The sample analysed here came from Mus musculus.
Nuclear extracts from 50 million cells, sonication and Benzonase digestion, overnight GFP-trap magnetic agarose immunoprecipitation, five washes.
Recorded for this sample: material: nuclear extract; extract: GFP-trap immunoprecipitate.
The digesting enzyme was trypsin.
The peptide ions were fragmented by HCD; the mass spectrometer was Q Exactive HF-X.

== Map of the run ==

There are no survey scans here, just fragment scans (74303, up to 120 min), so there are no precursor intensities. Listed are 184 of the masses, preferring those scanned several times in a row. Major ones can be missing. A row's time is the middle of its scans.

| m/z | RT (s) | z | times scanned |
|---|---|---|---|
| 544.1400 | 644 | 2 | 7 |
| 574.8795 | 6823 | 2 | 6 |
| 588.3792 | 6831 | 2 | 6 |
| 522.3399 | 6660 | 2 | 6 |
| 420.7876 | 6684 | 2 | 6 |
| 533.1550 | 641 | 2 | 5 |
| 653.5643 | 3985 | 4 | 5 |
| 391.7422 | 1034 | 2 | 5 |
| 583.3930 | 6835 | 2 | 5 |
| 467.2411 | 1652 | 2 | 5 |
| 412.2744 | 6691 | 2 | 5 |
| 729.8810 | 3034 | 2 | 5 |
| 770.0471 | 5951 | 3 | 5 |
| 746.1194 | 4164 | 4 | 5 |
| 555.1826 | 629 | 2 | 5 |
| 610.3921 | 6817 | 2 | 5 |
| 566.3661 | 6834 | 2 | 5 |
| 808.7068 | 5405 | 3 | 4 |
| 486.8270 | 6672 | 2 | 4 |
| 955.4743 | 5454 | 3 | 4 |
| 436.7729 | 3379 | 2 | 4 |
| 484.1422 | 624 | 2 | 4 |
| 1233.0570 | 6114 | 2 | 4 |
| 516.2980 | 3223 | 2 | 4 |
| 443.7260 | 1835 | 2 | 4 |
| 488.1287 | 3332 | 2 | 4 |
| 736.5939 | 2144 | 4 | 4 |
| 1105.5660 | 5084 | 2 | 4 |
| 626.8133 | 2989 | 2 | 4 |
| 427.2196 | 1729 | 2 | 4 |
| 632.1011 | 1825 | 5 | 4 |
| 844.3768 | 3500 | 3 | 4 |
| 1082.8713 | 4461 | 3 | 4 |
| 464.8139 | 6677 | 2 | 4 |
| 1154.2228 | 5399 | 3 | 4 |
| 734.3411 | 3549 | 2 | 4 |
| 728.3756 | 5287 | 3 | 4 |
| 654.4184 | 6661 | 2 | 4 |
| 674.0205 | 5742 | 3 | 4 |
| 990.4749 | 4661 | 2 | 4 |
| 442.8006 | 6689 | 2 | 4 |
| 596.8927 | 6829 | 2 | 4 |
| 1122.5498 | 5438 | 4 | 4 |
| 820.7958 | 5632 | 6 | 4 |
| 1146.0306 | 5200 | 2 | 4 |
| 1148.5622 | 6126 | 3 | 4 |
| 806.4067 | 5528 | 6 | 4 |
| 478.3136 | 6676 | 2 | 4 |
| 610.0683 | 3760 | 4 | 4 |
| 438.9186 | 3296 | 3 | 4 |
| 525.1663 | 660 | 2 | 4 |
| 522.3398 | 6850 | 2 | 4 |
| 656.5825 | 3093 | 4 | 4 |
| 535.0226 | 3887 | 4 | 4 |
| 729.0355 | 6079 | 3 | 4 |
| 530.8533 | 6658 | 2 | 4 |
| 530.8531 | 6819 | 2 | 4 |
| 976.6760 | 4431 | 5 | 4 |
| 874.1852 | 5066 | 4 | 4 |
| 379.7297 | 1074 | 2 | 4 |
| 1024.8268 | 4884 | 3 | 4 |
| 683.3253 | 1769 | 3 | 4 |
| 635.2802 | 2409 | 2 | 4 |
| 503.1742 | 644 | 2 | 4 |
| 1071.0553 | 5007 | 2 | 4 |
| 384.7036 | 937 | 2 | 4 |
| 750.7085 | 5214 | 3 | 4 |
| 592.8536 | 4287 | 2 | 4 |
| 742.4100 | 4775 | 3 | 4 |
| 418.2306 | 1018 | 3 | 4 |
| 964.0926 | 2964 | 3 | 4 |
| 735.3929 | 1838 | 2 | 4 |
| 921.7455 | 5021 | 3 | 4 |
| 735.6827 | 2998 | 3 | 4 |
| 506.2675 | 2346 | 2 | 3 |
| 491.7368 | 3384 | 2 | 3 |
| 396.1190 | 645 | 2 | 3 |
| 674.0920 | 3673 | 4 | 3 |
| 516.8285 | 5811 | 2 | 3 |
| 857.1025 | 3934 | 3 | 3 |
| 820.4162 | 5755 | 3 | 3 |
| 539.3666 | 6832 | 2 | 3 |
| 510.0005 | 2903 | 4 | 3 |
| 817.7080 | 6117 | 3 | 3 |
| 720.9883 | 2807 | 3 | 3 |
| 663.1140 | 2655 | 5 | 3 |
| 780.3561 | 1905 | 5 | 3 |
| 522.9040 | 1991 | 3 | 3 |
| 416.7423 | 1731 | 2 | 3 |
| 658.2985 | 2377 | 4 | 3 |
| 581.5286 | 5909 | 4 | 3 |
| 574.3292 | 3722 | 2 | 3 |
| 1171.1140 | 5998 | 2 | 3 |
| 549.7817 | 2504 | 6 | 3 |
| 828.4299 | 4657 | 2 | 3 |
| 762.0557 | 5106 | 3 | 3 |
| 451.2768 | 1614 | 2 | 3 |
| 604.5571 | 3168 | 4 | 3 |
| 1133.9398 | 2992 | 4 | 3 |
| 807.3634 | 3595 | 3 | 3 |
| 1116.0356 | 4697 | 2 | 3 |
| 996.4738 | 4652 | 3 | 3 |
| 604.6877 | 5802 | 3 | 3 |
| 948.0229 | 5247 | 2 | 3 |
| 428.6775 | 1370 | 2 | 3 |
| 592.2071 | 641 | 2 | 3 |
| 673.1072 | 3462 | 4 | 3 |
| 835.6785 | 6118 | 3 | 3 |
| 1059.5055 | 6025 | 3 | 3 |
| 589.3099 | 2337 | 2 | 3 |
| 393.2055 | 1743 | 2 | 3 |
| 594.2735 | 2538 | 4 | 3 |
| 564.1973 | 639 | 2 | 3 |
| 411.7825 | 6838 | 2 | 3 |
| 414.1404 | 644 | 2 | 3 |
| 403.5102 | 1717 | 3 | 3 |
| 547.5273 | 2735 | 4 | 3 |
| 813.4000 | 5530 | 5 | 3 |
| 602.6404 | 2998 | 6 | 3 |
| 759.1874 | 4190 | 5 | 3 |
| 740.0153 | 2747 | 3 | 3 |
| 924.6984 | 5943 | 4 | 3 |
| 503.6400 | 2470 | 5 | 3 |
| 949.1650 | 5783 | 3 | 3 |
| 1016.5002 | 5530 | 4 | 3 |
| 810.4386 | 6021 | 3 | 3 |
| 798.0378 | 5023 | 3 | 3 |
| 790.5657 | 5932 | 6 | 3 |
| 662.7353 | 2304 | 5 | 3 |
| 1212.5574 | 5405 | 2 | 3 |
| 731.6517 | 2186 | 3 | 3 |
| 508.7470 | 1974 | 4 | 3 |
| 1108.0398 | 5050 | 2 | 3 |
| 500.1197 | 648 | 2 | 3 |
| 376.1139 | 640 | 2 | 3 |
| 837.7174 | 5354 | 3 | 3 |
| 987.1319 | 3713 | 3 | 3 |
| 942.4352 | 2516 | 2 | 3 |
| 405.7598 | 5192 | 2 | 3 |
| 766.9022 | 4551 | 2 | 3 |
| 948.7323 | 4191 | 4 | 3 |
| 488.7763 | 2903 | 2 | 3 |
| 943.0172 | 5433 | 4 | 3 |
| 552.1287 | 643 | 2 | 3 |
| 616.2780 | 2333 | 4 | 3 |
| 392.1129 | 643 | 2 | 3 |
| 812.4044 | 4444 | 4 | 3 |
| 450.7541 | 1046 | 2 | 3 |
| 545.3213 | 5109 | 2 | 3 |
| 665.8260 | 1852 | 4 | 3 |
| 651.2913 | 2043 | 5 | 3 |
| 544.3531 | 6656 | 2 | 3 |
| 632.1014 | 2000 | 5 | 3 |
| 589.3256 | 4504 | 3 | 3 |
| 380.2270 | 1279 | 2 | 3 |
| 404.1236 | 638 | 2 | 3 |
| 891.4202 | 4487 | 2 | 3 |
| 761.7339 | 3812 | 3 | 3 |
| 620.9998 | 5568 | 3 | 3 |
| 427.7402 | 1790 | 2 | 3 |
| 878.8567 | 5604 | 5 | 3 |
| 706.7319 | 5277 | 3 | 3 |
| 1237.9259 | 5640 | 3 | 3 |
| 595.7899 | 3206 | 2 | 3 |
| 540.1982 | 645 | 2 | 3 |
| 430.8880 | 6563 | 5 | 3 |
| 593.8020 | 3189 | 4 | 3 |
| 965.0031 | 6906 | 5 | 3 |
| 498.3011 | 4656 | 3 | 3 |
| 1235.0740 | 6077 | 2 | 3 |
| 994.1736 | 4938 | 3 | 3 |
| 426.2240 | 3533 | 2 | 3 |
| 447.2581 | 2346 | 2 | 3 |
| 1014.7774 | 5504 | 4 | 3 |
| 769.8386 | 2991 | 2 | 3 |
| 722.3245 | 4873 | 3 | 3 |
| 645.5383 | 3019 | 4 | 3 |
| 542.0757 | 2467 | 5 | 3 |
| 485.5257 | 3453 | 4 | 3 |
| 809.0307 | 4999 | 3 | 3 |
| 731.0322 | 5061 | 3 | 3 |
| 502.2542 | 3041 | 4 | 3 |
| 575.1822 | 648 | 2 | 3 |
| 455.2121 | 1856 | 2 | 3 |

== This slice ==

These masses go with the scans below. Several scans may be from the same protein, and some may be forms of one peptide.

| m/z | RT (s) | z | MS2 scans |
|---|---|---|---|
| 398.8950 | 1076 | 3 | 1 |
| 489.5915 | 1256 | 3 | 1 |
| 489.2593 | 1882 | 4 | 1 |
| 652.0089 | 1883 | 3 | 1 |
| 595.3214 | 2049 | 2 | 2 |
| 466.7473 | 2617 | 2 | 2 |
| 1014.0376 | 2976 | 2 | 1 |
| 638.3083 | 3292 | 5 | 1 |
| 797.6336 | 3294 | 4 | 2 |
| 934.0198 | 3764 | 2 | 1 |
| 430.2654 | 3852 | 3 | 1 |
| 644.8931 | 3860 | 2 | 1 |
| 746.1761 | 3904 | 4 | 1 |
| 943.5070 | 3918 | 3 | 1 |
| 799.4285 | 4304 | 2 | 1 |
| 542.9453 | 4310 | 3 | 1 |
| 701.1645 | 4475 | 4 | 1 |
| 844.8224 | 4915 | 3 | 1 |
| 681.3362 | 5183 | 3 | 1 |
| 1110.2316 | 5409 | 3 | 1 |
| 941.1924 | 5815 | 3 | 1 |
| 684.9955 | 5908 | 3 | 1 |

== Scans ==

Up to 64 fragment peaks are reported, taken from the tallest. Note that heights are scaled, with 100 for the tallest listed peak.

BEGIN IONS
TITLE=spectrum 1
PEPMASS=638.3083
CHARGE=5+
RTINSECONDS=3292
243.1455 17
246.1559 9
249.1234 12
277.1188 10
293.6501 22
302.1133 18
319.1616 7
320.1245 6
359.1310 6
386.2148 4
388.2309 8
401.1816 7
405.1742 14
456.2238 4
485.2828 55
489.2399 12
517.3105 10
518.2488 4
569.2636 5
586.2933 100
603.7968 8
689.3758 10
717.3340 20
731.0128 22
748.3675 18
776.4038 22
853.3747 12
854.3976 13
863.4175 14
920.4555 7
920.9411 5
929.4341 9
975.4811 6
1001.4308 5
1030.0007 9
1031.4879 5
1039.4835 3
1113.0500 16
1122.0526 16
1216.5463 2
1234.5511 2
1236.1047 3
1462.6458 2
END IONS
Proposed peptides:
  FEQIYLSKPTHWERDGAPSPMMPNEAR (90%)
Annotated peaks: 246.16 (y2), 249.12 (a2), 277.12 (b2), 293.65 (y5++), 405.17 (b3), 489.24 (y4), 569.26 (y5-NH3), 586.29 (y5), 717.33 (y6), 748.37 (b19+++), 776.40 (b6-H2O), 863.42 (b7-H2O), 1030.00 (b17++), 1113.05 (b19-H2O++), 1122.05 (b19++), 1236.10 (b21++)

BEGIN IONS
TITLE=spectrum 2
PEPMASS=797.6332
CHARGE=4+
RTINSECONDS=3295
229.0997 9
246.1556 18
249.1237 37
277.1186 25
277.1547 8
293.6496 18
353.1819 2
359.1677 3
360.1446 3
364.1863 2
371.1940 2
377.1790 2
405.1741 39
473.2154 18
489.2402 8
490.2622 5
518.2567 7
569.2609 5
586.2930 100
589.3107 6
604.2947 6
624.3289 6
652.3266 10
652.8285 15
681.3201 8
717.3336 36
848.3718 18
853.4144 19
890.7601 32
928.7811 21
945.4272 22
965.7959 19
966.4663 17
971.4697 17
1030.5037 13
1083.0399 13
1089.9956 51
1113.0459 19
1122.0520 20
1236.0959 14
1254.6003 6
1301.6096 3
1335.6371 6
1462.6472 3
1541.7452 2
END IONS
Same neutral mass as scan 1, in a different charge state and at about the same time. Shared peaks include scan 1's b3, b19++, b21++, y2, y4, y5, y5++ and y6.
Proposed peptides:
  FEQIYLSKPTHWERDGAPSPMMPNEAR (90%)
Annotated peaks: 229.10 (internal-PM), 246.16 (y2), 249.12 (a2), 277.12 (b2), 277.15 (internal-IY), 293.65 (y5++), 353.18 (internal-APSP), 359.17 (y6++), 364.19 (internal-YLS), 371.19 (internal-EQI), 377.18 (a3), 405.17 (b3), 473.22 (y8++), 489.24 (y4), 490.26 (a4), 518.26 (b4), 569.26 (y5-NH3), 586.29 (y5), 681.32 (b5), 717.33 (y6), 848.37 (y7), 890.76 (y23+++), 945.43 (y8), 1090.00 (y19++), 1113.05 (b19-H2O++), 1122.05 (b19++), 1236.10 (b21++), 1301.61 (b22++), 1335.64 (y23++)

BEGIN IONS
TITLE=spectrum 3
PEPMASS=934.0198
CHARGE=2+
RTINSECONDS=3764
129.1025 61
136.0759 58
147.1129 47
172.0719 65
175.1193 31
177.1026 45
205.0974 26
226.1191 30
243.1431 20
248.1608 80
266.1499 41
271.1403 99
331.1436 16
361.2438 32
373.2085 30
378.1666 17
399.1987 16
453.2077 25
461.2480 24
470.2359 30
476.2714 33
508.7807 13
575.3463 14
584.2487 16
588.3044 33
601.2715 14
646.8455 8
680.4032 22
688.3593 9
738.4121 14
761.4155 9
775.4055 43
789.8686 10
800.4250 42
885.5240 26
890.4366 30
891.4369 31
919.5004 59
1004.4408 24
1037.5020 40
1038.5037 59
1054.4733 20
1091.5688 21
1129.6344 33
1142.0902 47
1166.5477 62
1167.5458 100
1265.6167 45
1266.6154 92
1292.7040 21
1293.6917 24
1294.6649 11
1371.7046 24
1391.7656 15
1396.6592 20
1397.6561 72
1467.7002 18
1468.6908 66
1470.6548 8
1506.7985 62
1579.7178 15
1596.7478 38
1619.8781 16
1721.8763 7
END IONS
Proposed peptides:
  LRNLTYSAPLYVDITK (99%)
Annotated peaks: 129.10 (y1-H2O), 136.08 (Y immonium), 147.11 (y1), 248.16 (y2), 361.24 (y3), 378.17 (internal-YVD), 476.27 (y4), 508.78 (b9++), 575.35 (y5), 588.30 (internal-PLYVD), 646.85 (b11++), 738.41 (y6), 919.50 (b8), 1129.63 (b10), 1292.70 (b11), 1391.77 (b12), 1506.80 (b13), 1619.88 (b14)
Another precursor seems to contribute: NGVQAMVEFDSVQSAQR, 2+, precursor 933.44. Ions: 172.07 (b2), 175.12 (y1), 271.14 (b3), 399.20 (b4), 461.25 (y4), 470.24 (b5), 775.41 (y7), 890.44 (y8), 1037.50 (y9), 1166.55 (y10), 1265.62 (y11), 1396.66 (y12), 1467.70 (y13)

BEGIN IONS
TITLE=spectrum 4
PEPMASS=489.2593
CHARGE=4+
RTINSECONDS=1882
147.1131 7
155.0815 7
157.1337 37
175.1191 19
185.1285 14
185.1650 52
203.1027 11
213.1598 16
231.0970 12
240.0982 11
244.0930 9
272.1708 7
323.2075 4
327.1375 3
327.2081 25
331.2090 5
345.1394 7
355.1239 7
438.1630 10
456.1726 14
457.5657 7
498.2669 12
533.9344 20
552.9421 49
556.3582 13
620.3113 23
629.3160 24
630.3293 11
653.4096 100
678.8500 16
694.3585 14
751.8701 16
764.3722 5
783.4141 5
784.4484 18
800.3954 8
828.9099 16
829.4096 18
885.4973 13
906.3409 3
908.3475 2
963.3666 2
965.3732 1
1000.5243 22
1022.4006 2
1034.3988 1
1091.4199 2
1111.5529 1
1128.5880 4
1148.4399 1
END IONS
Proposed peptides:
  ALIGPDQKEYHRELER (90%)
Annotated peaks: 157.13 (a2), 175.12 (y1), 185.13 (b2), 533.93 (y12+++), 552.94 (y13+++), 630.33 (y9++), 694.36 (y10++), 751.87 (y11++), 800.40 (y12++), 828.91 (y13++), 829.41 (y13++ M+1)

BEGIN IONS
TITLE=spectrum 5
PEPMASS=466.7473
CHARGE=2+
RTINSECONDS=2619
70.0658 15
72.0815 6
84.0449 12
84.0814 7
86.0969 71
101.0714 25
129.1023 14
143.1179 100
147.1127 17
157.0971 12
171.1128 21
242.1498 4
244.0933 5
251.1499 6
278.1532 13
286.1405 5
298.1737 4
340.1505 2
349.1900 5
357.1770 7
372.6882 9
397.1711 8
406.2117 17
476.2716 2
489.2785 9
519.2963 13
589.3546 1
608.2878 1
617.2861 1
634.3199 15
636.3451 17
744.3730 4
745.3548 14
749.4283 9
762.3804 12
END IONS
Proposed peptides:
  GLQDLGAMK (99%)
Annotated peaks: 84.04 (Q-NH3 immonium), 84.08 (K-NH3 immonium), 86.10 (L/I immonium), 101.07 (Q immonium), 129.10 (y1-H2O), 143.12 (a2), 147.11 (y1), 171.11 (b2), 242.15 (internal-LQ), 244.09 (internal-QD), 278.15 (y2), 286.14 (internal-DLG), 349.19 (y3), 357.18 (internal-LQD), 372.69 (y7-H2O++), 397.17 (b4-NH3), 406.21 (y4), 519.30 (y5), 634.32 (y6), 744.37 (y7-H2O), 745.35 (y7-NH3), 762.38 (y7)

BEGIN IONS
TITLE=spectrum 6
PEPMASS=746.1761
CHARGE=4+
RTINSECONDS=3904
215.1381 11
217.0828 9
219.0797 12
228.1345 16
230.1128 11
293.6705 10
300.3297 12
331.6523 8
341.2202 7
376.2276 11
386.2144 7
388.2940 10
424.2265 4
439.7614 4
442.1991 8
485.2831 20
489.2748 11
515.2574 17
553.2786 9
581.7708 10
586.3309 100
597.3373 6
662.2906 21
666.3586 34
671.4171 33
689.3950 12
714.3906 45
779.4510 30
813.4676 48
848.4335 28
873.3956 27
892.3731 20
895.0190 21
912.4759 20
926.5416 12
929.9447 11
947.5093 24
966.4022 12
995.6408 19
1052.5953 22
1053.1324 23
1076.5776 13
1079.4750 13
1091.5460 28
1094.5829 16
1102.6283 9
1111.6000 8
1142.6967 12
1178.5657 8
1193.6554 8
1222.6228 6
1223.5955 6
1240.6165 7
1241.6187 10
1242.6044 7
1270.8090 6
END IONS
Proposed peptides:
  TLSHNLLVSEVYNQLKFPVKPADLKK (90%)
Annotated peaks: 215.14 (b2), 341.22 (internal-NLL), 388.29 (y3), 439.76 (b8++), 553.28 (b5), 597.34 (b11++), 666.36 (b6), 671.42 (y6), 779.45 (b7), 895.02 (y15++), 995.64 (y9), 1052.60 (y18++), 1076.58 (b10-H2O), 1094.58 (b10), 1142.70 (y10), 1193.66 (b11), 1270.81 (y11)

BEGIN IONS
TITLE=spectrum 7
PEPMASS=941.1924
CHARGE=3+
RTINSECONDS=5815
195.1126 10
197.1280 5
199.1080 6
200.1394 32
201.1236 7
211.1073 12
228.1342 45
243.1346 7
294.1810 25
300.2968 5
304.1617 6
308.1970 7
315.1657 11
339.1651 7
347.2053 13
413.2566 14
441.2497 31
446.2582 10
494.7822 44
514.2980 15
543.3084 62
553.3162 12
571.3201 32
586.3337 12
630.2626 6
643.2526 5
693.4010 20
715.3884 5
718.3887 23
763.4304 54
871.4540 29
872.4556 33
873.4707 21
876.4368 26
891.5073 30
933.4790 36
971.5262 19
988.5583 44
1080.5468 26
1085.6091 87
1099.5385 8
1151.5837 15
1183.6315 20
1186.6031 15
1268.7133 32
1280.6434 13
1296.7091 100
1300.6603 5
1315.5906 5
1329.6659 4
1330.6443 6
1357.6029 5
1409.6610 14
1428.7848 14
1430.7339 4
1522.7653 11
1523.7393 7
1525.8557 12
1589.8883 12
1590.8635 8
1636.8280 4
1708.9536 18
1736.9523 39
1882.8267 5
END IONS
Proposed peptides:
  (pyro)-QGPPRPPYPPLLPPVFPPPTPPPQVR (90%)
Annotated peaks: 195.11 (internal-PP), 197.13 (internal-PV), 199.11 (internal-PT), 200.14 (internal-QV-CO), 228.13 (internal-QV), 294.18 (internal-PPV), 308.20 (internal-PPL), 347.21 (y6++), 441.25 (internal-PPVF), 446.26 (y8++), 494.78 (y9++), 543.31 (y10++), 693.40 (y6), 763.43 (y14++), 876.44 (b8), 891.51 (y8), 971.53 (y9-NH3), 988.56 (y9), 1085.61 (y10), 1183.63 (b11), 1268.71 (a12), 1296.71 (b12), 1525.86 (y14), 1589.89 (b15), 1708.95 (a16), 1736.95 (b16)

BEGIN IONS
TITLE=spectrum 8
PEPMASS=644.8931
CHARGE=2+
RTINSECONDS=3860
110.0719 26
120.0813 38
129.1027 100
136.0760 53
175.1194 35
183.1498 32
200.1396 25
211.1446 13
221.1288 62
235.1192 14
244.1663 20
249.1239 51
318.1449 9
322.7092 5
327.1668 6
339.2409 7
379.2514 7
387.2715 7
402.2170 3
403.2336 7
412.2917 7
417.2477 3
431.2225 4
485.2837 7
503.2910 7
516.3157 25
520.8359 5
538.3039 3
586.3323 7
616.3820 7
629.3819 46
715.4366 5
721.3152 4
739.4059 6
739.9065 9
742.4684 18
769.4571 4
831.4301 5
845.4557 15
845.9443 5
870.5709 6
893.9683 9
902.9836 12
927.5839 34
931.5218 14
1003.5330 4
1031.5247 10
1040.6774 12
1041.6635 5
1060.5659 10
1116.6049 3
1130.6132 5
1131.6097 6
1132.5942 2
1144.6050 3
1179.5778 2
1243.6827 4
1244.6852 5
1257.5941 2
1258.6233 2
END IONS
Proposed peptides:
  TFIGKIPIMLR (99%)
Annotated peaks: 120.08 (F immonium), 175.12 (y1), 221.13 (a2), 249.12 (b2), 339.24 (internal-KIP), 402.22 (y3-NH3), 412.29 (internal-IGKI), 520.84 (y9++), 629.38 (y5), 742.47 (y6), 870.57 (y7), 927.58 (y8), 1040.68 (y9)
Another precursor seems to contribute: YGPLKPLPQTPHLEEDLKEVLR, 4+, precursor 643.86. Ions: 318.14 (b3), 387.27 (y3), 516.32 (y4), 1130.61 (y9)

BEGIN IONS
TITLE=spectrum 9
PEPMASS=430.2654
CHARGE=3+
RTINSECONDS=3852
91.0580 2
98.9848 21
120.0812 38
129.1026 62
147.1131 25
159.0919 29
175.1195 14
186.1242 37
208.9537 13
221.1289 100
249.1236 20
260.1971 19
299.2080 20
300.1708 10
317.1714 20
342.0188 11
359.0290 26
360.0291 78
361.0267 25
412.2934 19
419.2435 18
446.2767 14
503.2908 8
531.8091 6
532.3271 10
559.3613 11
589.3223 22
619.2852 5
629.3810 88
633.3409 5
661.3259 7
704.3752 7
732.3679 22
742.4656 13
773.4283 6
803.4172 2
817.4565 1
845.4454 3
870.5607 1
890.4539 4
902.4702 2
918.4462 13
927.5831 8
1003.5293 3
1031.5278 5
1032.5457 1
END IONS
Same neutral mass as scan 8, in a different charge state and at about the same time. The peaks in common include that scan's b2, y1, y5, y6 and y8.
Proposed peptides:
  TFIGKIPIMLR (99%)
Annotated peaks: 120.08 (F immonium), 175.12 (y1), 221.13 (a2), 249.12 (b2), 299.21 (internal-IGK), 412.29 (internal-IGKI), 419.24 (y3), 532.33 (y4), 629.38 (y5), 742.47 (y6), 927.58 (y8)
Another precursor seems to contribute: IDREFALWLK, 3+, precursor 430.91. Ions: 147.11 (y1), 260.20 (y2), 446.28 (y3), 559.36 (y4), 732.37 (b6), 1031.53 (b8)

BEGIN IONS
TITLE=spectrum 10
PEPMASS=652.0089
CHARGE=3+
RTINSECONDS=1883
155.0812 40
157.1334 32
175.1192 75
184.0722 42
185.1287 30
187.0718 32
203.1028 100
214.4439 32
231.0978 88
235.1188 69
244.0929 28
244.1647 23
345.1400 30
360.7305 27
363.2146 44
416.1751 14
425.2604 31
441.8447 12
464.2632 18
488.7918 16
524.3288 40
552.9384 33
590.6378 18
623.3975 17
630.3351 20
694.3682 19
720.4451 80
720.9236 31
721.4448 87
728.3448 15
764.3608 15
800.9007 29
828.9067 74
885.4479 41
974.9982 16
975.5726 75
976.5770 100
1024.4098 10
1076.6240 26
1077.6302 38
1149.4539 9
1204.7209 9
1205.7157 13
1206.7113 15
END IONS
The same neutral mass as scan 4, in a different charge state and at about the same time. Recurring here: scan 4's b2, y1, y9++, y10++, y13++ and y13+++.
Proposed peptides:
  ALIGPDQKEYHRELER (90%)
Annotated peaks: 157.13 (a2), 175.12 (y1), 185.13 (b2), 552.94 (y13+++), 590.64 (y14+++), 630.34 (y9++), 694.37 (y10++), 828.91 (y13++), 885.45 (y14++)

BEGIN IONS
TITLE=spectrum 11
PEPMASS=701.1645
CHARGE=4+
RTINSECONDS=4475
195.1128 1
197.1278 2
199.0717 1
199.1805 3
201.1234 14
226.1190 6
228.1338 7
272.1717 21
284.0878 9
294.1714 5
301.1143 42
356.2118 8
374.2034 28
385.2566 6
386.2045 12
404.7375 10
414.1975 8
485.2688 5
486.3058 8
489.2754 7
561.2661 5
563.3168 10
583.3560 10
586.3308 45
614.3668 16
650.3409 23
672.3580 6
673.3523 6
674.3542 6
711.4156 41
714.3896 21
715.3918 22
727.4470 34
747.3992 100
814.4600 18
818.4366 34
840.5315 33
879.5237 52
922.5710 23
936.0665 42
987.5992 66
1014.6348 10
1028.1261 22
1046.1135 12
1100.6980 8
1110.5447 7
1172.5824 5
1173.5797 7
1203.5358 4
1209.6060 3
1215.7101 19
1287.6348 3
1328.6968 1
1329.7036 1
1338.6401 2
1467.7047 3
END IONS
Proposed peptides:
  LREALQPLLTQRLPQLLAPSSTSLR (90%)
Annotated peaks: 201.12 (internal-SL), 226.12 (internal-QP), 356.21 (b6++), 374.20 (y7++), 404.74 (b7++), 563.32 (y5), 583.36 (b5), 650.34 (y6), 711.42 (b6), 747.40 (y7), 818.44 (y8), 879.52 (b15++), 936.07 (b16++), 1028.13 (b18++), 1046.11 (y19++)
Another precursor seems to contribute: GQDIFIIQTIPR, 2+, precursor 700.90. Ions: 272.17 (y2), 301.11 (b3), 385.26 (y3), 414.20 (b4), 486.31 (y4), 561.27 (b5), 614.37 (y5), 674.35 (b6), 727.45 (y6), 840.53 (y7), 987.60 (y8), 1215.71 (y10)

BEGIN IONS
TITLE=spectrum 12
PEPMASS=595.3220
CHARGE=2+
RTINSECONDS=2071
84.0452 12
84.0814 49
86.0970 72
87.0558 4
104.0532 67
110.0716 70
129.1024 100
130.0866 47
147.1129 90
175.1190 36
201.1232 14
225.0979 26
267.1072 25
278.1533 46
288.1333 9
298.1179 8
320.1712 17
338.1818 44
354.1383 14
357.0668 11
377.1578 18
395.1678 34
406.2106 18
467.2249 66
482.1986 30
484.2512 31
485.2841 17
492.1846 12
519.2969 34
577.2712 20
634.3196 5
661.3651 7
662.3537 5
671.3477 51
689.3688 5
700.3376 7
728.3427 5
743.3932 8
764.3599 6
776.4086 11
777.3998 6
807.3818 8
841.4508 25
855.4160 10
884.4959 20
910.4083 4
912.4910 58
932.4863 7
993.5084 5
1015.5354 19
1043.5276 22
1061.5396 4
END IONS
Compared with scan 5, the neutral mass is about 257.15 Da heavier. Recurring here: scan 5's y1, y2, y4, y5 and y6.
Proposed peptides:
  TRGLQDLGAMK (99%)
Annotated peaks: 84.05 (Q-NH3 immonium), 84.08 (K-NH3 immonium), 86.10 (L/I immonium), 104.05 (M immonium), 129.10 (y1-H2O), 130.09 (y1-NH3), 147.11 (y1), 278.15 (y2), 406.21 (y4), 519.30 (y5), 634.32 (y6), 671.35 (b6), 841.45 (b8), 884.50 (a9), 912.49 (b9), 932.49 (y9), 1015.54 (a10), 1043.53 (b10)

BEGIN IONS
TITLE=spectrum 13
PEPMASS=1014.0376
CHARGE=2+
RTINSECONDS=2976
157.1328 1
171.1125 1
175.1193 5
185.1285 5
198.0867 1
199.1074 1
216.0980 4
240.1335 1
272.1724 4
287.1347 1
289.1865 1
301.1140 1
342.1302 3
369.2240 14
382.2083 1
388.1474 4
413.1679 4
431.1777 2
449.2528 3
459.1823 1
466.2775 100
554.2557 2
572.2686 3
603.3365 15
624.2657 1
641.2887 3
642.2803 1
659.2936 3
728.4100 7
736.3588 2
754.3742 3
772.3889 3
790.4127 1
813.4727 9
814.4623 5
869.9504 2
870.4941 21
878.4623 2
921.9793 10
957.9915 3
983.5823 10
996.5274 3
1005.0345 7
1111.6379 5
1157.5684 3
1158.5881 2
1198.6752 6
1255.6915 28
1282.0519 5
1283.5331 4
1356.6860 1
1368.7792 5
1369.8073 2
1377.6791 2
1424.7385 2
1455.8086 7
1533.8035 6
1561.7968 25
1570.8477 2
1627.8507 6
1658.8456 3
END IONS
Proposed peptides:
  LASQGDSIGSQLGPIHPPPR (99%)
Annotated peaks: 157.13 (a2), 171.11 (internal-IG), 175.12 (y1), 185.13 (b2), 198.09 (internal-SQ-H2O), 216.10 (internal-SQ), 272.17 (y2), 287.13 (internal-ASQ), 301.11 (internal-QGD), 369.22 (y3), 382.21 (b4-H2O), 388.15 (internal-SQGD), 449.25 (y4-NH3), 466.28 (y4), 554.26 (b6-H2O), 572.27 (b6), 603.34 (y5), 641.29 (b7-H2O), 642.28 (b7-NH3), 659.29 (b7), 728.41 (y14++), 754.37 (b8-H2O), 772.39 (b8), 813.47 (y7), 869.95 (b18-NH3++), 870.49 (y8), 878.46 (b18++), 921.98 (y18++), 983.58 (y9), 1005.03 (precursor-H2O++), 1111.64 (y10), 1157.57 (b12), 1198.68 (y11), 1255.69 (y12), 1368.78 (y13), 1424.74 (b15), 1455.81 (y14), 1533.80 (a16), 1561.80 (b16), 1570.85 (y15), 1627.85 (y16), 1658.85 (b17)

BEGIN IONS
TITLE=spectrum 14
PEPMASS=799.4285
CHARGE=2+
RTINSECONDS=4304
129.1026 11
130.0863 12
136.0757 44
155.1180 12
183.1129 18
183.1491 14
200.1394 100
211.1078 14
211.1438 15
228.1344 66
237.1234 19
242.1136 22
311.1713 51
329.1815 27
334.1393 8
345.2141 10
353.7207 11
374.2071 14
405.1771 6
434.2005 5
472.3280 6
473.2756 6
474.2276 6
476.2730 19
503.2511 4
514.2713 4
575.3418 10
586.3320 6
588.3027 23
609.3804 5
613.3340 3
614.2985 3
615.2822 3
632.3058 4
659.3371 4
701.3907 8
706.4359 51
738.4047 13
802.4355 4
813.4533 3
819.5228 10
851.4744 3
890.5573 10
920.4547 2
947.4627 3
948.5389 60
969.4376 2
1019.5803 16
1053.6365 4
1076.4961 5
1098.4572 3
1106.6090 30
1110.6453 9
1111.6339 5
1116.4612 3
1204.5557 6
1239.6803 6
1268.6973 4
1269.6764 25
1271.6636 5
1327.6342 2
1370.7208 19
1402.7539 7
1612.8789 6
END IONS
Relative to scan 3, this peptide measures about 269.18 Da lighter. Shared peaks include that scan's y4, y5 and y6.
Proposed peptides:
  NLTYSAPLYVDITK (99%)
Annotated peaks: 129.10 (y1-H2O), 130.09 (y1-NH3), 136.08 (Y immonium), 183.15 (internal-PL-CO), 200.14 (a2), 211.11 (b2-NH3), 211.14 (internal-PL), 228.13 (b2), 311.17 (b3-H2O), 329.18 (b3), 374.21 (internal-PLY), 473.28 (internal-PLYV), 476.27 (y4), 575.34 (y5), 588.30 (internal-PLYVD), 632.31 (b6-H2O), 701.39 (internal-PLYVDI), 738.40 (y6), 948.54 (y8), 1019.58 (y9), 1106.61 (y10), 1269.68 (y11), 1370.72 (y12)

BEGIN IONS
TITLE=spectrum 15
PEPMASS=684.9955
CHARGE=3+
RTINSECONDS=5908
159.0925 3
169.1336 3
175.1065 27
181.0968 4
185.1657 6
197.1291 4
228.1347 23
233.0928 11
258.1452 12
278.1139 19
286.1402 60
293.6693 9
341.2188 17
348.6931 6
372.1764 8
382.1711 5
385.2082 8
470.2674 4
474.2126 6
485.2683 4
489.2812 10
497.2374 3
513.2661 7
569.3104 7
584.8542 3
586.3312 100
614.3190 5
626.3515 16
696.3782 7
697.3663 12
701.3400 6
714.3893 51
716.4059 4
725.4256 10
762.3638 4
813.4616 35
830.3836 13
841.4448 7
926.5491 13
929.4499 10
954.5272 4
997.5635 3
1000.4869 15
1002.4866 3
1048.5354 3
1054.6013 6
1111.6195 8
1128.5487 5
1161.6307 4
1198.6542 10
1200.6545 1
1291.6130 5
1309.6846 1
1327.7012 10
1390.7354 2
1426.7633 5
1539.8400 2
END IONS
Proposed peptides:
  YNLEELYQAVENLCSHK (90%)
Annotated peaks: 278.11 (b2), 474.21 (y4), 701.34 (y6), 762.36 (b6), 830.38 (y7), 929.45 (y8), 1000.49 (y9), 1128.55 (y10), 1291.61 (y11)

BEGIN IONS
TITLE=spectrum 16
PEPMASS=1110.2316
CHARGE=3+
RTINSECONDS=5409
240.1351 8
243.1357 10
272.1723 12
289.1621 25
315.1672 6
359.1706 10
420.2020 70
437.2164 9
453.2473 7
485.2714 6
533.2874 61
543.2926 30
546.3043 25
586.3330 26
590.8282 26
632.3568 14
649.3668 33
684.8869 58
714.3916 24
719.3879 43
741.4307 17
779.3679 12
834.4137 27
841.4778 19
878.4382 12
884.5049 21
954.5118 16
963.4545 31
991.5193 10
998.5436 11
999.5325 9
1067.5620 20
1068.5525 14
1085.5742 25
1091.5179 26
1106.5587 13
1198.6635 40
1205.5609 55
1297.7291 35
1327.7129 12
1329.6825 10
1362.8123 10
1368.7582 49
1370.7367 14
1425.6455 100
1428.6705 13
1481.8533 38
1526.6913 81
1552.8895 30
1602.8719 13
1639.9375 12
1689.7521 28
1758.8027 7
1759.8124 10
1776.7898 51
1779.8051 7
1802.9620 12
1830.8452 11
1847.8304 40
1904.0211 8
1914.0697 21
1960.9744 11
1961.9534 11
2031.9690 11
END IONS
Proposed peptides:
  FRELPAGINSIVAIASYTGYNQEDSVIMNR (99%)
Annotated peaks: 243.14 (internal-EL), 289.16 (y2), 315.17 (internal-INS), 420.20 (y3), 453.25 (internal-PAGIN), 533.29 (y4), 543.29 (b10++), 546.30 (b4), 590.83 (b11-H2O++), 632.36 (y5), 649.37 (b12++), 684.89 (b13++), 714.39 (b6), 719.39 (y6), 741.43 (b14++), 834.41 (y7), 884.50 (b8), 963.45 (y8), 998.54 (b9), 1067.56 (b10-H2O), 1068.55 (b10-NH3), 1085.57 (b10), 1091.52 (y9), 1198.66 (b11), 1205.56 (y10), 1297.73 (b12), 1368.76 (b13), 1425.65 (y12), 1481.85 (b14), 1526.69 (y13), 1552.89 (b15), 1639.94 (b16), 1689.75 (y14), 1776.79 (y15), 1802.96 (b17), 1847.83 (y16), 1904.02 (b18), 2031.97 (y18)

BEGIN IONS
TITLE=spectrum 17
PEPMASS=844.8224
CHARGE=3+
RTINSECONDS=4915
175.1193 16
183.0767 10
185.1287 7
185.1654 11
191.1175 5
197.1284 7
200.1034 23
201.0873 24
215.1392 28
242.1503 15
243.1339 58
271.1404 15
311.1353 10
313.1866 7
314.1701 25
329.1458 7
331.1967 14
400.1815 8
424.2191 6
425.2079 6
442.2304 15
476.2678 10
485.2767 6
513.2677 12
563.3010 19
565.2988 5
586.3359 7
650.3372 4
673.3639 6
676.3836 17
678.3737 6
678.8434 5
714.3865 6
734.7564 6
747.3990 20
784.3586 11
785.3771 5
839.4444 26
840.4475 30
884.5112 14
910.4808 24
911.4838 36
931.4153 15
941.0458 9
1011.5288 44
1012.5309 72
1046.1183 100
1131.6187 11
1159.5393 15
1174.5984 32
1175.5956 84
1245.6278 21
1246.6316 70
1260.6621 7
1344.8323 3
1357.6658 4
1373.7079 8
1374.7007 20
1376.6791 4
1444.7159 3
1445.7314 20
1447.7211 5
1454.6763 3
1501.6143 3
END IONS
Compared with scan 11, the neutral mass is about 269.18 Da lighter. Recurring here: scan 11's y7 and y19++. Moved by the same mass: that scan's b5 to 314.17 (b3 here), b6 to 442.23 (b4 here).
Proposed peptides:
  EALQPLLTQRLPQLLAPSSTSLR (90%)
Annotated peaks: 175.12 (y1), 183.08 (b2-H2O), 201.09 (b2), 313.19 (internal-ALQ), 314.17 (b3), 424.22 (b4-H2O), 425.21 (b4-NH3), 442.23 (b4), 747.40 (y7), 884.51 (y16++), 941.05 (y17++), 1046.12 (y19++)
Another precursor seems to contribute: LEAQAYTAYLSGMLR, 2+, precursor 843.93. Ions: 243.13 (b2), 476.27 (y4), 513.27 (b5), 563.30 (y5), 676.38 (y6), 839.44 (y7), 910.48 (y8), 1011.53 (y9), 1174.60 (y10), 1245.63 (y11)

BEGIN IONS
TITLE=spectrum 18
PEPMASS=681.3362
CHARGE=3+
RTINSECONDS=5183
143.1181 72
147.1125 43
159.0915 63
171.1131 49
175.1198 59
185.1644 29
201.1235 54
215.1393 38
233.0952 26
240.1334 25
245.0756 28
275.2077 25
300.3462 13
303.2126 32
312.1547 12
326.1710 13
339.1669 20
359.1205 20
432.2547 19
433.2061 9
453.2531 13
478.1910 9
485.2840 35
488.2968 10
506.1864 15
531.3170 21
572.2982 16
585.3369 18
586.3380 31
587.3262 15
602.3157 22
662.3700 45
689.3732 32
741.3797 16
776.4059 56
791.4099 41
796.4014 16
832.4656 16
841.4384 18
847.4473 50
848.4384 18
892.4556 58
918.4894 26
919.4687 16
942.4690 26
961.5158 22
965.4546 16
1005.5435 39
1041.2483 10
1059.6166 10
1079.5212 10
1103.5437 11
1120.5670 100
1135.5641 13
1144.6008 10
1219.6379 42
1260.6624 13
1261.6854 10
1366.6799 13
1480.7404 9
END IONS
Proposed peptides:
  LGFDENFVDLTEMVEKR (99%)
Annotated peaks: 143.12 (a2), 171.11 (b2), 175.12 (y1), 303.21 (y2), 359.12 (internal-DEN), 432.25 (y3), 433.21 (b4), 506.19 (internal-FDEN), 531.32 (y4), 662.37 (y5), 791.41 (y6), 796.40 (y13-H2O++), 892.46 (y7), 1005.54 (y8), 1103.54 (y9-NH3), 1120.57 (y9), 1219.64 (y10), 1366.68 (y11), 1480.74 (y12)

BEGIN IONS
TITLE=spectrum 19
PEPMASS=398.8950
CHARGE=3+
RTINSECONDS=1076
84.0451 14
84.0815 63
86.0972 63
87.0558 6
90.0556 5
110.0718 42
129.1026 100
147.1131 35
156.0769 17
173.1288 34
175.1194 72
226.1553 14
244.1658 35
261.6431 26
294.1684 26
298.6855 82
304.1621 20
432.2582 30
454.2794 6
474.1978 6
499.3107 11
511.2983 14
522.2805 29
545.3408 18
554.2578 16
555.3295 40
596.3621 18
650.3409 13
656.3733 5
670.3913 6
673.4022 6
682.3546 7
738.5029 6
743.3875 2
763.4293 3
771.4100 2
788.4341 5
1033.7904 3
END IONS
Proposed peptides:
  RHIDQLKER (99%)
Annotated peaks: 84.05 (E-H2O immonium), 84.08 (K-NH3 immonium), 86.10 (L/I immonium), 110.07 (H immonium), 175.12 (y1), 261.64 (b4++), 294.17 (b2), 304.16 (y2), 432.26 (y3), 522.28 (b4), 545.34 (y4), 650.34 (b5), 656.37 (y5-NH3), 673.40 (y5), 763.43 (b6), 771.41 (y6-NH3), 788.43 (y6)

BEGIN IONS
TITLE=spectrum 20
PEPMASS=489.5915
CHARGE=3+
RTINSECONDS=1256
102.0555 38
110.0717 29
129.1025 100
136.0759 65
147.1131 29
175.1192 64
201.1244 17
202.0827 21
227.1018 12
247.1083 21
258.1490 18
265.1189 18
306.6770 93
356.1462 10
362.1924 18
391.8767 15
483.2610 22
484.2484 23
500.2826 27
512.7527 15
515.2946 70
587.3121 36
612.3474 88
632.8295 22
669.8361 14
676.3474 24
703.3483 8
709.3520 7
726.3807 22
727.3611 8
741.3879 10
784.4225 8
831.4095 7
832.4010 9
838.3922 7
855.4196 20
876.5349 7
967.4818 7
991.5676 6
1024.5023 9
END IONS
Proposed peptides:
  KSNLGPEEPPKDR (99%)
Annotated peaks: 102.06 (E immonium), 175.12 (y1), 202.08 (internal-SN), 227.10 (internal-PE), 258.15 (y4++), 306.68 (y5++), 356.15 (internal-PEE), 362.19 (y6-H2O++), 483.26 (b5-NH3), 484.25 (y8++), 500.28 (b5), 512.75 (y9++), 515.29 (y4), 612.35 (y5), 669.84 (y12++), 709.35 (b7-NH3), 726.38 (b7), 741.39 (y6), 838.39 (b8-NH3), 855.42 (b8), 967.48 (y8), 1024.50 (y9)

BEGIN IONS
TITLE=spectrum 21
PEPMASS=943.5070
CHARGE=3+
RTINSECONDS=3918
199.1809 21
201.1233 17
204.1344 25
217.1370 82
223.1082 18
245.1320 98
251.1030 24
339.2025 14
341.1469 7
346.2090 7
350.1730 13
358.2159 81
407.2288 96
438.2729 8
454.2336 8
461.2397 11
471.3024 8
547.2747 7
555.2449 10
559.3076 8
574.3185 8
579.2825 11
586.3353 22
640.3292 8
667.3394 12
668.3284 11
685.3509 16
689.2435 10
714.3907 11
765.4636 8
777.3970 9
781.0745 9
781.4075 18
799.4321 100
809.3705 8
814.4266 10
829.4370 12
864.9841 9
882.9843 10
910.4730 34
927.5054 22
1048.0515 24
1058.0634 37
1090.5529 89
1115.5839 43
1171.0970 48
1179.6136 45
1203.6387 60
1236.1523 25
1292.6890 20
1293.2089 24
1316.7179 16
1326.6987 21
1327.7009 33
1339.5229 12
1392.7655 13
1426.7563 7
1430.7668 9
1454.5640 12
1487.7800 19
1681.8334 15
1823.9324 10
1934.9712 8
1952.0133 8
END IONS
Proposed peptides:
  MILIQDGSQNTNVDKPLRIIGDPYK (90%)
Annotated peaks: 217.14 (a2), 245.13 (b2), 358.22 (b3), 407.23 (y3), 471.30 (b4), 579.28 (y5), 586.34 (y10++), 714.39 (b6), 864.98 (y15++), 1058.06 (y19++), 1115.58 (y20++), 1171.10 (y21-NH3++), 1179.61 (y21++), 1236.15 (y22++), 1292.69 (y23++)
Another precursor seems to contribute: SLAEGNLLYQPQLDAQK, 2+, precursor 944.49. Ions: 201.12 (b2), 346.21 (y3), 574.32 (y5), 685.35 (b7), 799.43 (y7), 1090.55 (y9), 1203.64 (y10), 1316.72 (y11), 1430.77 (y12), 1487.78 (y13)

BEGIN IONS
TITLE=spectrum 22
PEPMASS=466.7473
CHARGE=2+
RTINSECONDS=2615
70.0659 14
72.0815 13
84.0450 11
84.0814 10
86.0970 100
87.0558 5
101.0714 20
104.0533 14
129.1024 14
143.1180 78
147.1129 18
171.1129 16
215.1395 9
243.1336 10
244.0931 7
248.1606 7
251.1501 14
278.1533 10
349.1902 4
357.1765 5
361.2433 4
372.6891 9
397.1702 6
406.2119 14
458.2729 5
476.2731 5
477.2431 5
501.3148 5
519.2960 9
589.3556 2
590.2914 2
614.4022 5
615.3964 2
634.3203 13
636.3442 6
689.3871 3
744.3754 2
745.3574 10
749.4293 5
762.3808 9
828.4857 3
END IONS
The same precursor as scan 5 and at about the same time. Shared peaks include scan 5's b2, y1, y2, y3, y4, y5, y6 and y7.
Proposed peptides:
  GLQDLGAMK (99%)
Annotated peaks: 84.05 (Q-NH3 immonium), 84.08 (K-NH3 immonium), 86.10 (L/I immonium), 101.07 (Q immonium), 104.05 (M immonium), 129.10 (y1-H2O), 143.12 (a2), 147.11 (y1), 171.11 (b2), 244.09 (internal-QD), 278.15 (y2), 349.19 (y3), 357.18 (internal-LQD), 372.69 (y7-H2O++), 397.17 (b4-NH3), 406.21 (y4), 519.30 (y5), 634.32 (y6), 744.38 (y7-H2O), 745.36 (y7-NH3), 762.38 (y7)
Another precursor seems to contribute: LHPEMSNLDLTK, 3+, precursor 466.58. Ions: 248.16 (y2), 251.15 (b2), 361.24 (y3), 476.27 (y4), 477.24 (b4), 589.36 (y5)

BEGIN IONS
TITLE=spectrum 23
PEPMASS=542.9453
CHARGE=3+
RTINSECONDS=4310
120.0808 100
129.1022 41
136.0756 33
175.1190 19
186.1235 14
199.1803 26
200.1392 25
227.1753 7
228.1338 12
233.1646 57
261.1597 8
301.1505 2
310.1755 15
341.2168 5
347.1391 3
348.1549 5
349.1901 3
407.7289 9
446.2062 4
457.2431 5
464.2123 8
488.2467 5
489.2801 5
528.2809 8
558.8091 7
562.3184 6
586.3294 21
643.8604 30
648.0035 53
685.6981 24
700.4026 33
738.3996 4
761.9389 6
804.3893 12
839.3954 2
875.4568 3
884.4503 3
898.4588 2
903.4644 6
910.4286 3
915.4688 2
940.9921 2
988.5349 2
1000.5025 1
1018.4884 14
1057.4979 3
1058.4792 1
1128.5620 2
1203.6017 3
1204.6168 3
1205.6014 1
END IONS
Proposed peptides:
  FIYGKDVFEAFYK (99%)
Annotated peaks: 120.08 (F immonium), 129.10 (y1-H2O), 136.08 (Y immonium), 233.16 (a2), 261.16 (b2), 301.15 (internal-GKD), 310.18 (y2), 348.15 (internal-FEA), 457.24 (y3), 464.21 (internal-YGKD), 528.28 (y4), 804.39 (y6), 903.46 (y7), 1018.49 (y8), 1128.56 (y9-H2O), 1203.60 (y10)

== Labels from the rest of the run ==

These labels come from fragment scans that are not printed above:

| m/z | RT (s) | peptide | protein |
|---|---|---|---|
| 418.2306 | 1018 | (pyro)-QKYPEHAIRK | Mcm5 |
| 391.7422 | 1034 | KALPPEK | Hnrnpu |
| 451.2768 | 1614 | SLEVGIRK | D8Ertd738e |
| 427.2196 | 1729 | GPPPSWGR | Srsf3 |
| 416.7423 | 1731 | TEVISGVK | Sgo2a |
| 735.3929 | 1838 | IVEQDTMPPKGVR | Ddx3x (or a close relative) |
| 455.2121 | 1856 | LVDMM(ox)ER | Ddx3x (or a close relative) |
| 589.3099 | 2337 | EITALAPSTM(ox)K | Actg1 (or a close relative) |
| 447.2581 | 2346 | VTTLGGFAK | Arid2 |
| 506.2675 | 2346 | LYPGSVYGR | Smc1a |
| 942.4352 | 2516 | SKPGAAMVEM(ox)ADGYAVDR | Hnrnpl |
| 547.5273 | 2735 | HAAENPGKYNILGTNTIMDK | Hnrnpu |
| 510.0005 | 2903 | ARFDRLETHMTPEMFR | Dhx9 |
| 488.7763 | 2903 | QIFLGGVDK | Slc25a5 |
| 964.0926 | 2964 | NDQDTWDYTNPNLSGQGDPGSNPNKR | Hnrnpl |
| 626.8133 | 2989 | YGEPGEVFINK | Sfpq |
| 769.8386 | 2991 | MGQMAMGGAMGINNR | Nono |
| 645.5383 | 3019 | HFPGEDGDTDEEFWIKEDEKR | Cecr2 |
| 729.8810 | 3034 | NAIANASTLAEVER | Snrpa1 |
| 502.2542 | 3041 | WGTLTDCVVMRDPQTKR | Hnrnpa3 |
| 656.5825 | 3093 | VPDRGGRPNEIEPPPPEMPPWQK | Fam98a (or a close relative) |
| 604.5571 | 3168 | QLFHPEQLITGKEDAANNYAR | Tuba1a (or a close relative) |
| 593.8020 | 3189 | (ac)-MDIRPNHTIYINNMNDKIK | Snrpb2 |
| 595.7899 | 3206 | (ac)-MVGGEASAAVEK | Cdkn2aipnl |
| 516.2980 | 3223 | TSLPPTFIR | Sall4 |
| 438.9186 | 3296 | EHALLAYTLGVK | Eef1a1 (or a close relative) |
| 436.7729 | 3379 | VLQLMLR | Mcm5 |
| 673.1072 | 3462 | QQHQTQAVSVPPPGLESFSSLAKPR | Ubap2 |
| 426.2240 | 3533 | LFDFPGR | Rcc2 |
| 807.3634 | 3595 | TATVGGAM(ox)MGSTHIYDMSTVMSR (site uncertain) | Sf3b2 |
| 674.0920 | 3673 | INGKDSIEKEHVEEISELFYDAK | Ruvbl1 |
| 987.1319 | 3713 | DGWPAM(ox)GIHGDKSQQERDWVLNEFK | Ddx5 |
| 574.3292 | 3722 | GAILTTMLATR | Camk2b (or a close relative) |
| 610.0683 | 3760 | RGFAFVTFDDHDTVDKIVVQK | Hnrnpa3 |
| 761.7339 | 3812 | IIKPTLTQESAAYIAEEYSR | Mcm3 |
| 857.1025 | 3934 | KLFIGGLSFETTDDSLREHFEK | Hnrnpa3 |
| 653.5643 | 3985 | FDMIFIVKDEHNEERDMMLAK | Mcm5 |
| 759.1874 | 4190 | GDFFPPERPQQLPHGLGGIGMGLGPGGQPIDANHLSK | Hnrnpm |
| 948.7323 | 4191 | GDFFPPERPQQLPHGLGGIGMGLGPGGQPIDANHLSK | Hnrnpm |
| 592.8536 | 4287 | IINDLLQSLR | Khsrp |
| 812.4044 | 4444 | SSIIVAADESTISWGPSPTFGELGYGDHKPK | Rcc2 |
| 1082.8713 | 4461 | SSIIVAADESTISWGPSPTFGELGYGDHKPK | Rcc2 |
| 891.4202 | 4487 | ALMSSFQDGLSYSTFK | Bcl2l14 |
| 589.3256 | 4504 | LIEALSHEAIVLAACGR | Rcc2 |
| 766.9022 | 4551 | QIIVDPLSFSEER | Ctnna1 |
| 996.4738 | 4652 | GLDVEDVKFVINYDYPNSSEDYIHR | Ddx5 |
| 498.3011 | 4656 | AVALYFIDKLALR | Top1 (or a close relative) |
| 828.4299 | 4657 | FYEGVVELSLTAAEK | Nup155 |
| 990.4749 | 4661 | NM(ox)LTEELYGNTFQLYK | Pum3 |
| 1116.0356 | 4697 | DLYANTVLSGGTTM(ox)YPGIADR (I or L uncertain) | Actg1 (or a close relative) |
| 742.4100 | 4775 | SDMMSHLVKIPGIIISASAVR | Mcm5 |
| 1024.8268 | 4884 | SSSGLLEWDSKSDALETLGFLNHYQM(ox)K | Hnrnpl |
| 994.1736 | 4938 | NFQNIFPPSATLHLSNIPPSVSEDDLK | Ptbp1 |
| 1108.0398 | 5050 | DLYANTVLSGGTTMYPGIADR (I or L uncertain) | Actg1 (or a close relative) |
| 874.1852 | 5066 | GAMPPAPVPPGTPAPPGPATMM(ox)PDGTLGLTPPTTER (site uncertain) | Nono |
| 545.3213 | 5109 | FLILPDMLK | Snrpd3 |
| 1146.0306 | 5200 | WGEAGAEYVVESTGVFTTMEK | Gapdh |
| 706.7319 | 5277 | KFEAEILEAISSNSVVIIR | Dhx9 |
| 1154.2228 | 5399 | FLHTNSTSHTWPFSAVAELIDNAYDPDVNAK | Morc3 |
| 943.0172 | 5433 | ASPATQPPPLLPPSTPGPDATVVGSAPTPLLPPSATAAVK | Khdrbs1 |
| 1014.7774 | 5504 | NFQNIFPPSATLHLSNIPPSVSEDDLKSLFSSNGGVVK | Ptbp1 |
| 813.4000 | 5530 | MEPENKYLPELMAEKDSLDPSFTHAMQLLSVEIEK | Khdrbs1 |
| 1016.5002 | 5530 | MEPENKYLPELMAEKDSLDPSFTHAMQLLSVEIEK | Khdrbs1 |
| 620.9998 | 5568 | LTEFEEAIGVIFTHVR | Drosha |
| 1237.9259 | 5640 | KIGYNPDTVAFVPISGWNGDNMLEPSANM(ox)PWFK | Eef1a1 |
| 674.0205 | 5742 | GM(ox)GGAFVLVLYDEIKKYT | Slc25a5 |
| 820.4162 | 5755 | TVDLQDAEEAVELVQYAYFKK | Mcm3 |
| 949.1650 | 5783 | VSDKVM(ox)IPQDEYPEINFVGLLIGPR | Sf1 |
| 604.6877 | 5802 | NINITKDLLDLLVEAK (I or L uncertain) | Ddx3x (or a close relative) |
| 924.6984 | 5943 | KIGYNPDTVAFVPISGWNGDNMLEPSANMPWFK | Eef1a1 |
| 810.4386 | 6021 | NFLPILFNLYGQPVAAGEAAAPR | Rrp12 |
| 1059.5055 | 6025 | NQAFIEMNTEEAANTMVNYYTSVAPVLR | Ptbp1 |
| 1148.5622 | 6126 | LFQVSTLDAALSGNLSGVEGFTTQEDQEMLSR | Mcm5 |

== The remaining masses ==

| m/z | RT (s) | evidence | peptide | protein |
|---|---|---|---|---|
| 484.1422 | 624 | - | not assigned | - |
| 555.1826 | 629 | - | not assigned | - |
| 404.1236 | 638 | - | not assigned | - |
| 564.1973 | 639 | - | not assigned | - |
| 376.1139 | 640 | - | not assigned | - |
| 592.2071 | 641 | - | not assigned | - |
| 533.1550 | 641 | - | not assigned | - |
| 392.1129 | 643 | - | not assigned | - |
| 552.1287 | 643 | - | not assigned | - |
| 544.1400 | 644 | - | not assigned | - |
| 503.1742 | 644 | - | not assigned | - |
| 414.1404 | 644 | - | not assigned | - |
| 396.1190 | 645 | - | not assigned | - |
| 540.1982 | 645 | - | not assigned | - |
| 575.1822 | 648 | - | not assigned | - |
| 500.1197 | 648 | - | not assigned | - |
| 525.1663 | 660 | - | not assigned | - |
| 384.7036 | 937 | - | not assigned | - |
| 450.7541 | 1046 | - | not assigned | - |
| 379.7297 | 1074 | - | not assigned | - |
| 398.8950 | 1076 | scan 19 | RHIDQLKER | Polr2b |
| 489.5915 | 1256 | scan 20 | KSNLGPEEPPKDR | Fam83d |
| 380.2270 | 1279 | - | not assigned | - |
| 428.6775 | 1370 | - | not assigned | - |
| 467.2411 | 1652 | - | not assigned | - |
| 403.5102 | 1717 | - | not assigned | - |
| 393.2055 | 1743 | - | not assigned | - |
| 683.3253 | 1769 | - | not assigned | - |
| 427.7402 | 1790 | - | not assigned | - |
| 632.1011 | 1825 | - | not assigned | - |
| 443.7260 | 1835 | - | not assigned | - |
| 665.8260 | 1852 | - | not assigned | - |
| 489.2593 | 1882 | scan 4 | ALIGPDQKEYHRELER | Dock6 |
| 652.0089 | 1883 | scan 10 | ALIGPDQKEYHRELER | Dock6 |
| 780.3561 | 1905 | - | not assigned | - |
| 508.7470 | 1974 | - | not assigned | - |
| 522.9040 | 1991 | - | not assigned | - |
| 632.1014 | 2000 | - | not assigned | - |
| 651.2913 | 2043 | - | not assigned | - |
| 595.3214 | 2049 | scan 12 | TRGLQDLGAMK | Cul4b |
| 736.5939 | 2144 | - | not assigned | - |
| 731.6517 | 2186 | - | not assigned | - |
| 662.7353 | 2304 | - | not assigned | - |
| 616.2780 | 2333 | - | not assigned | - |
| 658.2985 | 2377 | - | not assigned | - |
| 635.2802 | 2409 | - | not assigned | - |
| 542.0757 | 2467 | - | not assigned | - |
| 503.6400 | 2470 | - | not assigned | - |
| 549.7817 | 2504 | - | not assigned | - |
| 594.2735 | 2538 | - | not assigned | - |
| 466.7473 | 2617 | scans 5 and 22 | GLQDLGAMK | Cul4b |
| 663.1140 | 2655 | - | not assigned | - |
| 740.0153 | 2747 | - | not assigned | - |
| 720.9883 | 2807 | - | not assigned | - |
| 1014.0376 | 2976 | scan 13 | LASQGDSIGSQLGPIHPPPR | Khsrp |
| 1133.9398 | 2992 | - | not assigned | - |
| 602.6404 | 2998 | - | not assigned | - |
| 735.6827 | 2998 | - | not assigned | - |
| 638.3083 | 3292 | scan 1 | FEQIYLSKPTHWERDGAPSPMMPNEAR | Polr2b |
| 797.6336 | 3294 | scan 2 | FEQIYLSKPTHWERDGAPSPMMPNEAR | Polr2b |
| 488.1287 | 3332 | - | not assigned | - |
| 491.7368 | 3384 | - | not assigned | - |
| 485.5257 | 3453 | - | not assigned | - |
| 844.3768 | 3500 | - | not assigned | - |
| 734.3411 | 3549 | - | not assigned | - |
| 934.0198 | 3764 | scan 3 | LRNLTYSAPLYVDITK | Polr2b |
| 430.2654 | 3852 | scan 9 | TFIGKIPIMLR | Polr2b |
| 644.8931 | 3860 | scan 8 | TFIGKIPIMLR | Polr2b |
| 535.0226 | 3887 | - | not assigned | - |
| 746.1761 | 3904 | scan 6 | TLSHNLLVSEVYNQLKFPVKPADLKK | Cul4b |
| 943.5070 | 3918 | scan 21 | MILIQDGSQNTNVDKPLRIIGDPYK | Khsrp |
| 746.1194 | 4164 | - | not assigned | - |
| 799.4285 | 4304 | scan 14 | NLTYSAPLYVDITK | Polr2b |
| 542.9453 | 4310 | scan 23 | FIYGKDVFEAFYK | Cul4b |
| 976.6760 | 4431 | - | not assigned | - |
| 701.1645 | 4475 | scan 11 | LREALQPLLTQRLPQLLAPSSTSLR | Dock6 |
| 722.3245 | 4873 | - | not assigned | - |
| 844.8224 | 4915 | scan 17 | EALQPLLTQRLPQLLAPSSTSLR | Dock6 |
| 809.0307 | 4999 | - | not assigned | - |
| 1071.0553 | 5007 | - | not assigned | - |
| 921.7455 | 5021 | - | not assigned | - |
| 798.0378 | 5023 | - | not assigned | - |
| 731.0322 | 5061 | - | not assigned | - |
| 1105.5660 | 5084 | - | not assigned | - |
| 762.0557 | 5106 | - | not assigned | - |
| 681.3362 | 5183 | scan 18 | LGFDENFVDLTEMVEKR | Poli |
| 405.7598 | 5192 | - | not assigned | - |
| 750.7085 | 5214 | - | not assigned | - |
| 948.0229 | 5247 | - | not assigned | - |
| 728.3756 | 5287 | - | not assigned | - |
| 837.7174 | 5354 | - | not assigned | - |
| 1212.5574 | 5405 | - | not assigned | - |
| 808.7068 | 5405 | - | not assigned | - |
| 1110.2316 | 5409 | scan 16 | FRELPAGINSIVAIASYTGYNQEDSVIMNR | Polr2b |
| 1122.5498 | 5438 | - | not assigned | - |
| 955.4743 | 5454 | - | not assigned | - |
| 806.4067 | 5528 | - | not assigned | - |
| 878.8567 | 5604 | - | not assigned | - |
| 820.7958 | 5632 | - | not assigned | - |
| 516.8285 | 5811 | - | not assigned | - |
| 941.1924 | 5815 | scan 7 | (pyro)-QGPPRPPYPPLLPPVFPPPTPPPQVR | Cul4b |
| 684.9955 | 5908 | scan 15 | YNLEELYQAVENLCSHK | Cul4b (or a close relative) |
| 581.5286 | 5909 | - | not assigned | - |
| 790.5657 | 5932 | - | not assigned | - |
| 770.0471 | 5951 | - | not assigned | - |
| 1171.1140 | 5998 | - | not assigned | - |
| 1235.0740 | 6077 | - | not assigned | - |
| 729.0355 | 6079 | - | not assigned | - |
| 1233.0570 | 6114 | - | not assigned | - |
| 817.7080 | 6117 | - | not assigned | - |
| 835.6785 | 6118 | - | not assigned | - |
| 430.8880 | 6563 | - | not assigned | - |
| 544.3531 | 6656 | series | likely a PEG-type polymer or detergent, in a series with steps of C2H4O | - |
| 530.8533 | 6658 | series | likely a PEG-type polymer or detergent, in a series with steps of C2H4O | - |
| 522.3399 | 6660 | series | likely a PEG-type polymer or detergent, in a series with steps of C2H4O | - |
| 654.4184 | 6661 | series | likely a PEG-type polymer or detergent, in a series with steps of C2H4O | - |
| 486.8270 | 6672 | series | likely a PEG-type polymer or detergent, in a series with steps of C2H4O | - |
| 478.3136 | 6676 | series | likely a PEG-type polymer or detergent, in a series with steps of C2H4O | - |
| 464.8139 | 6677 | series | likely a PEG-type polymer or detergent, in a series with steps of C2H4O | - |
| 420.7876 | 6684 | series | likely a PEG-type polymer or detergent, in a series with steps of C2H4O | - |
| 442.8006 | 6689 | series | likely a PEG-type polymer or detergent, in a series with steps of C2H4O | - |
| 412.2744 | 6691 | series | likely a PEG-type polymer or detergent, in a series with steps of C2H4O | - |
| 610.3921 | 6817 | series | likely a PEG-type polymer or detergent, in a series with steps of C2H4O | - |
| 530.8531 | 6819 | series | likely a PEG-type polymer or detergent, in a series with steps of C2H4O | - |
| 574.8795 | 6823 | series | likely a PEG-type polymer or detergent, in a series with steps of C2H4O | - |
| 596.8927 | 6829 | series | likely a PEG-type polymer or detergent, in a series with steps of C2H4O | - |
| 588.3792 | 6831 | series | likely a PEG-type polymer or detergent, in a series with steps of C2H4O | - |
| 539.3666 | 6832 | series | likely a PEG-type polymer or detergent, in a series with steps of C2H4O | - |
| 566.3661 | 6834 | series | likely a PEG-type polymer or detergent, in a series with steps of C2H4O | - |
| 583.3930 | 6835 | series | likely a PEG-type polymer or detergent, in a series with steps of C2H4O | - |
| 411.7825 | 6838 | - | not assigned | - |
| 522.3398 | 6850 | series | likely a PEG-type polymer or detergent, in a series with steps of C2H4O | - |
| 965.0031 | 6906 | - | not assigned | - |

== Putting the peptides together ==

- Scans 1, 2, 3, 8, 9, 14, 16 and 19: 6 peptides of DNA-directed RNA polymerase II subunit RPB2 (Polr2b, Q8CFI7). These scans cover residues 88-130, 147-157, 638-646 and 769-798 of its 1174 residues.
- Scans 4, 10, 11 and 17: 3 peptides of Dedicator of cytokinesis protein 6 (Dock6, Q8VDR9). These scans cover residues 2023-2038 and 2043-2067 of its 2080 residues.
- Scans 5, 6, 7, 12, 15, 22 and 23: 6 peptides of Cullin-4B (Cul4b, A2A432). These scans cover residues 34-59, 61-71, 292-308, 653-665 and 920-945 of its 970 residues. 1 of the peptides could also come from a close relative.
- Scans 13 and 21: 2 peptides of Far upstream element-binding protein 2 (Khsrp, Q3U0V1). These scans cover residues 124-143 and 268-292 of its 748 residues.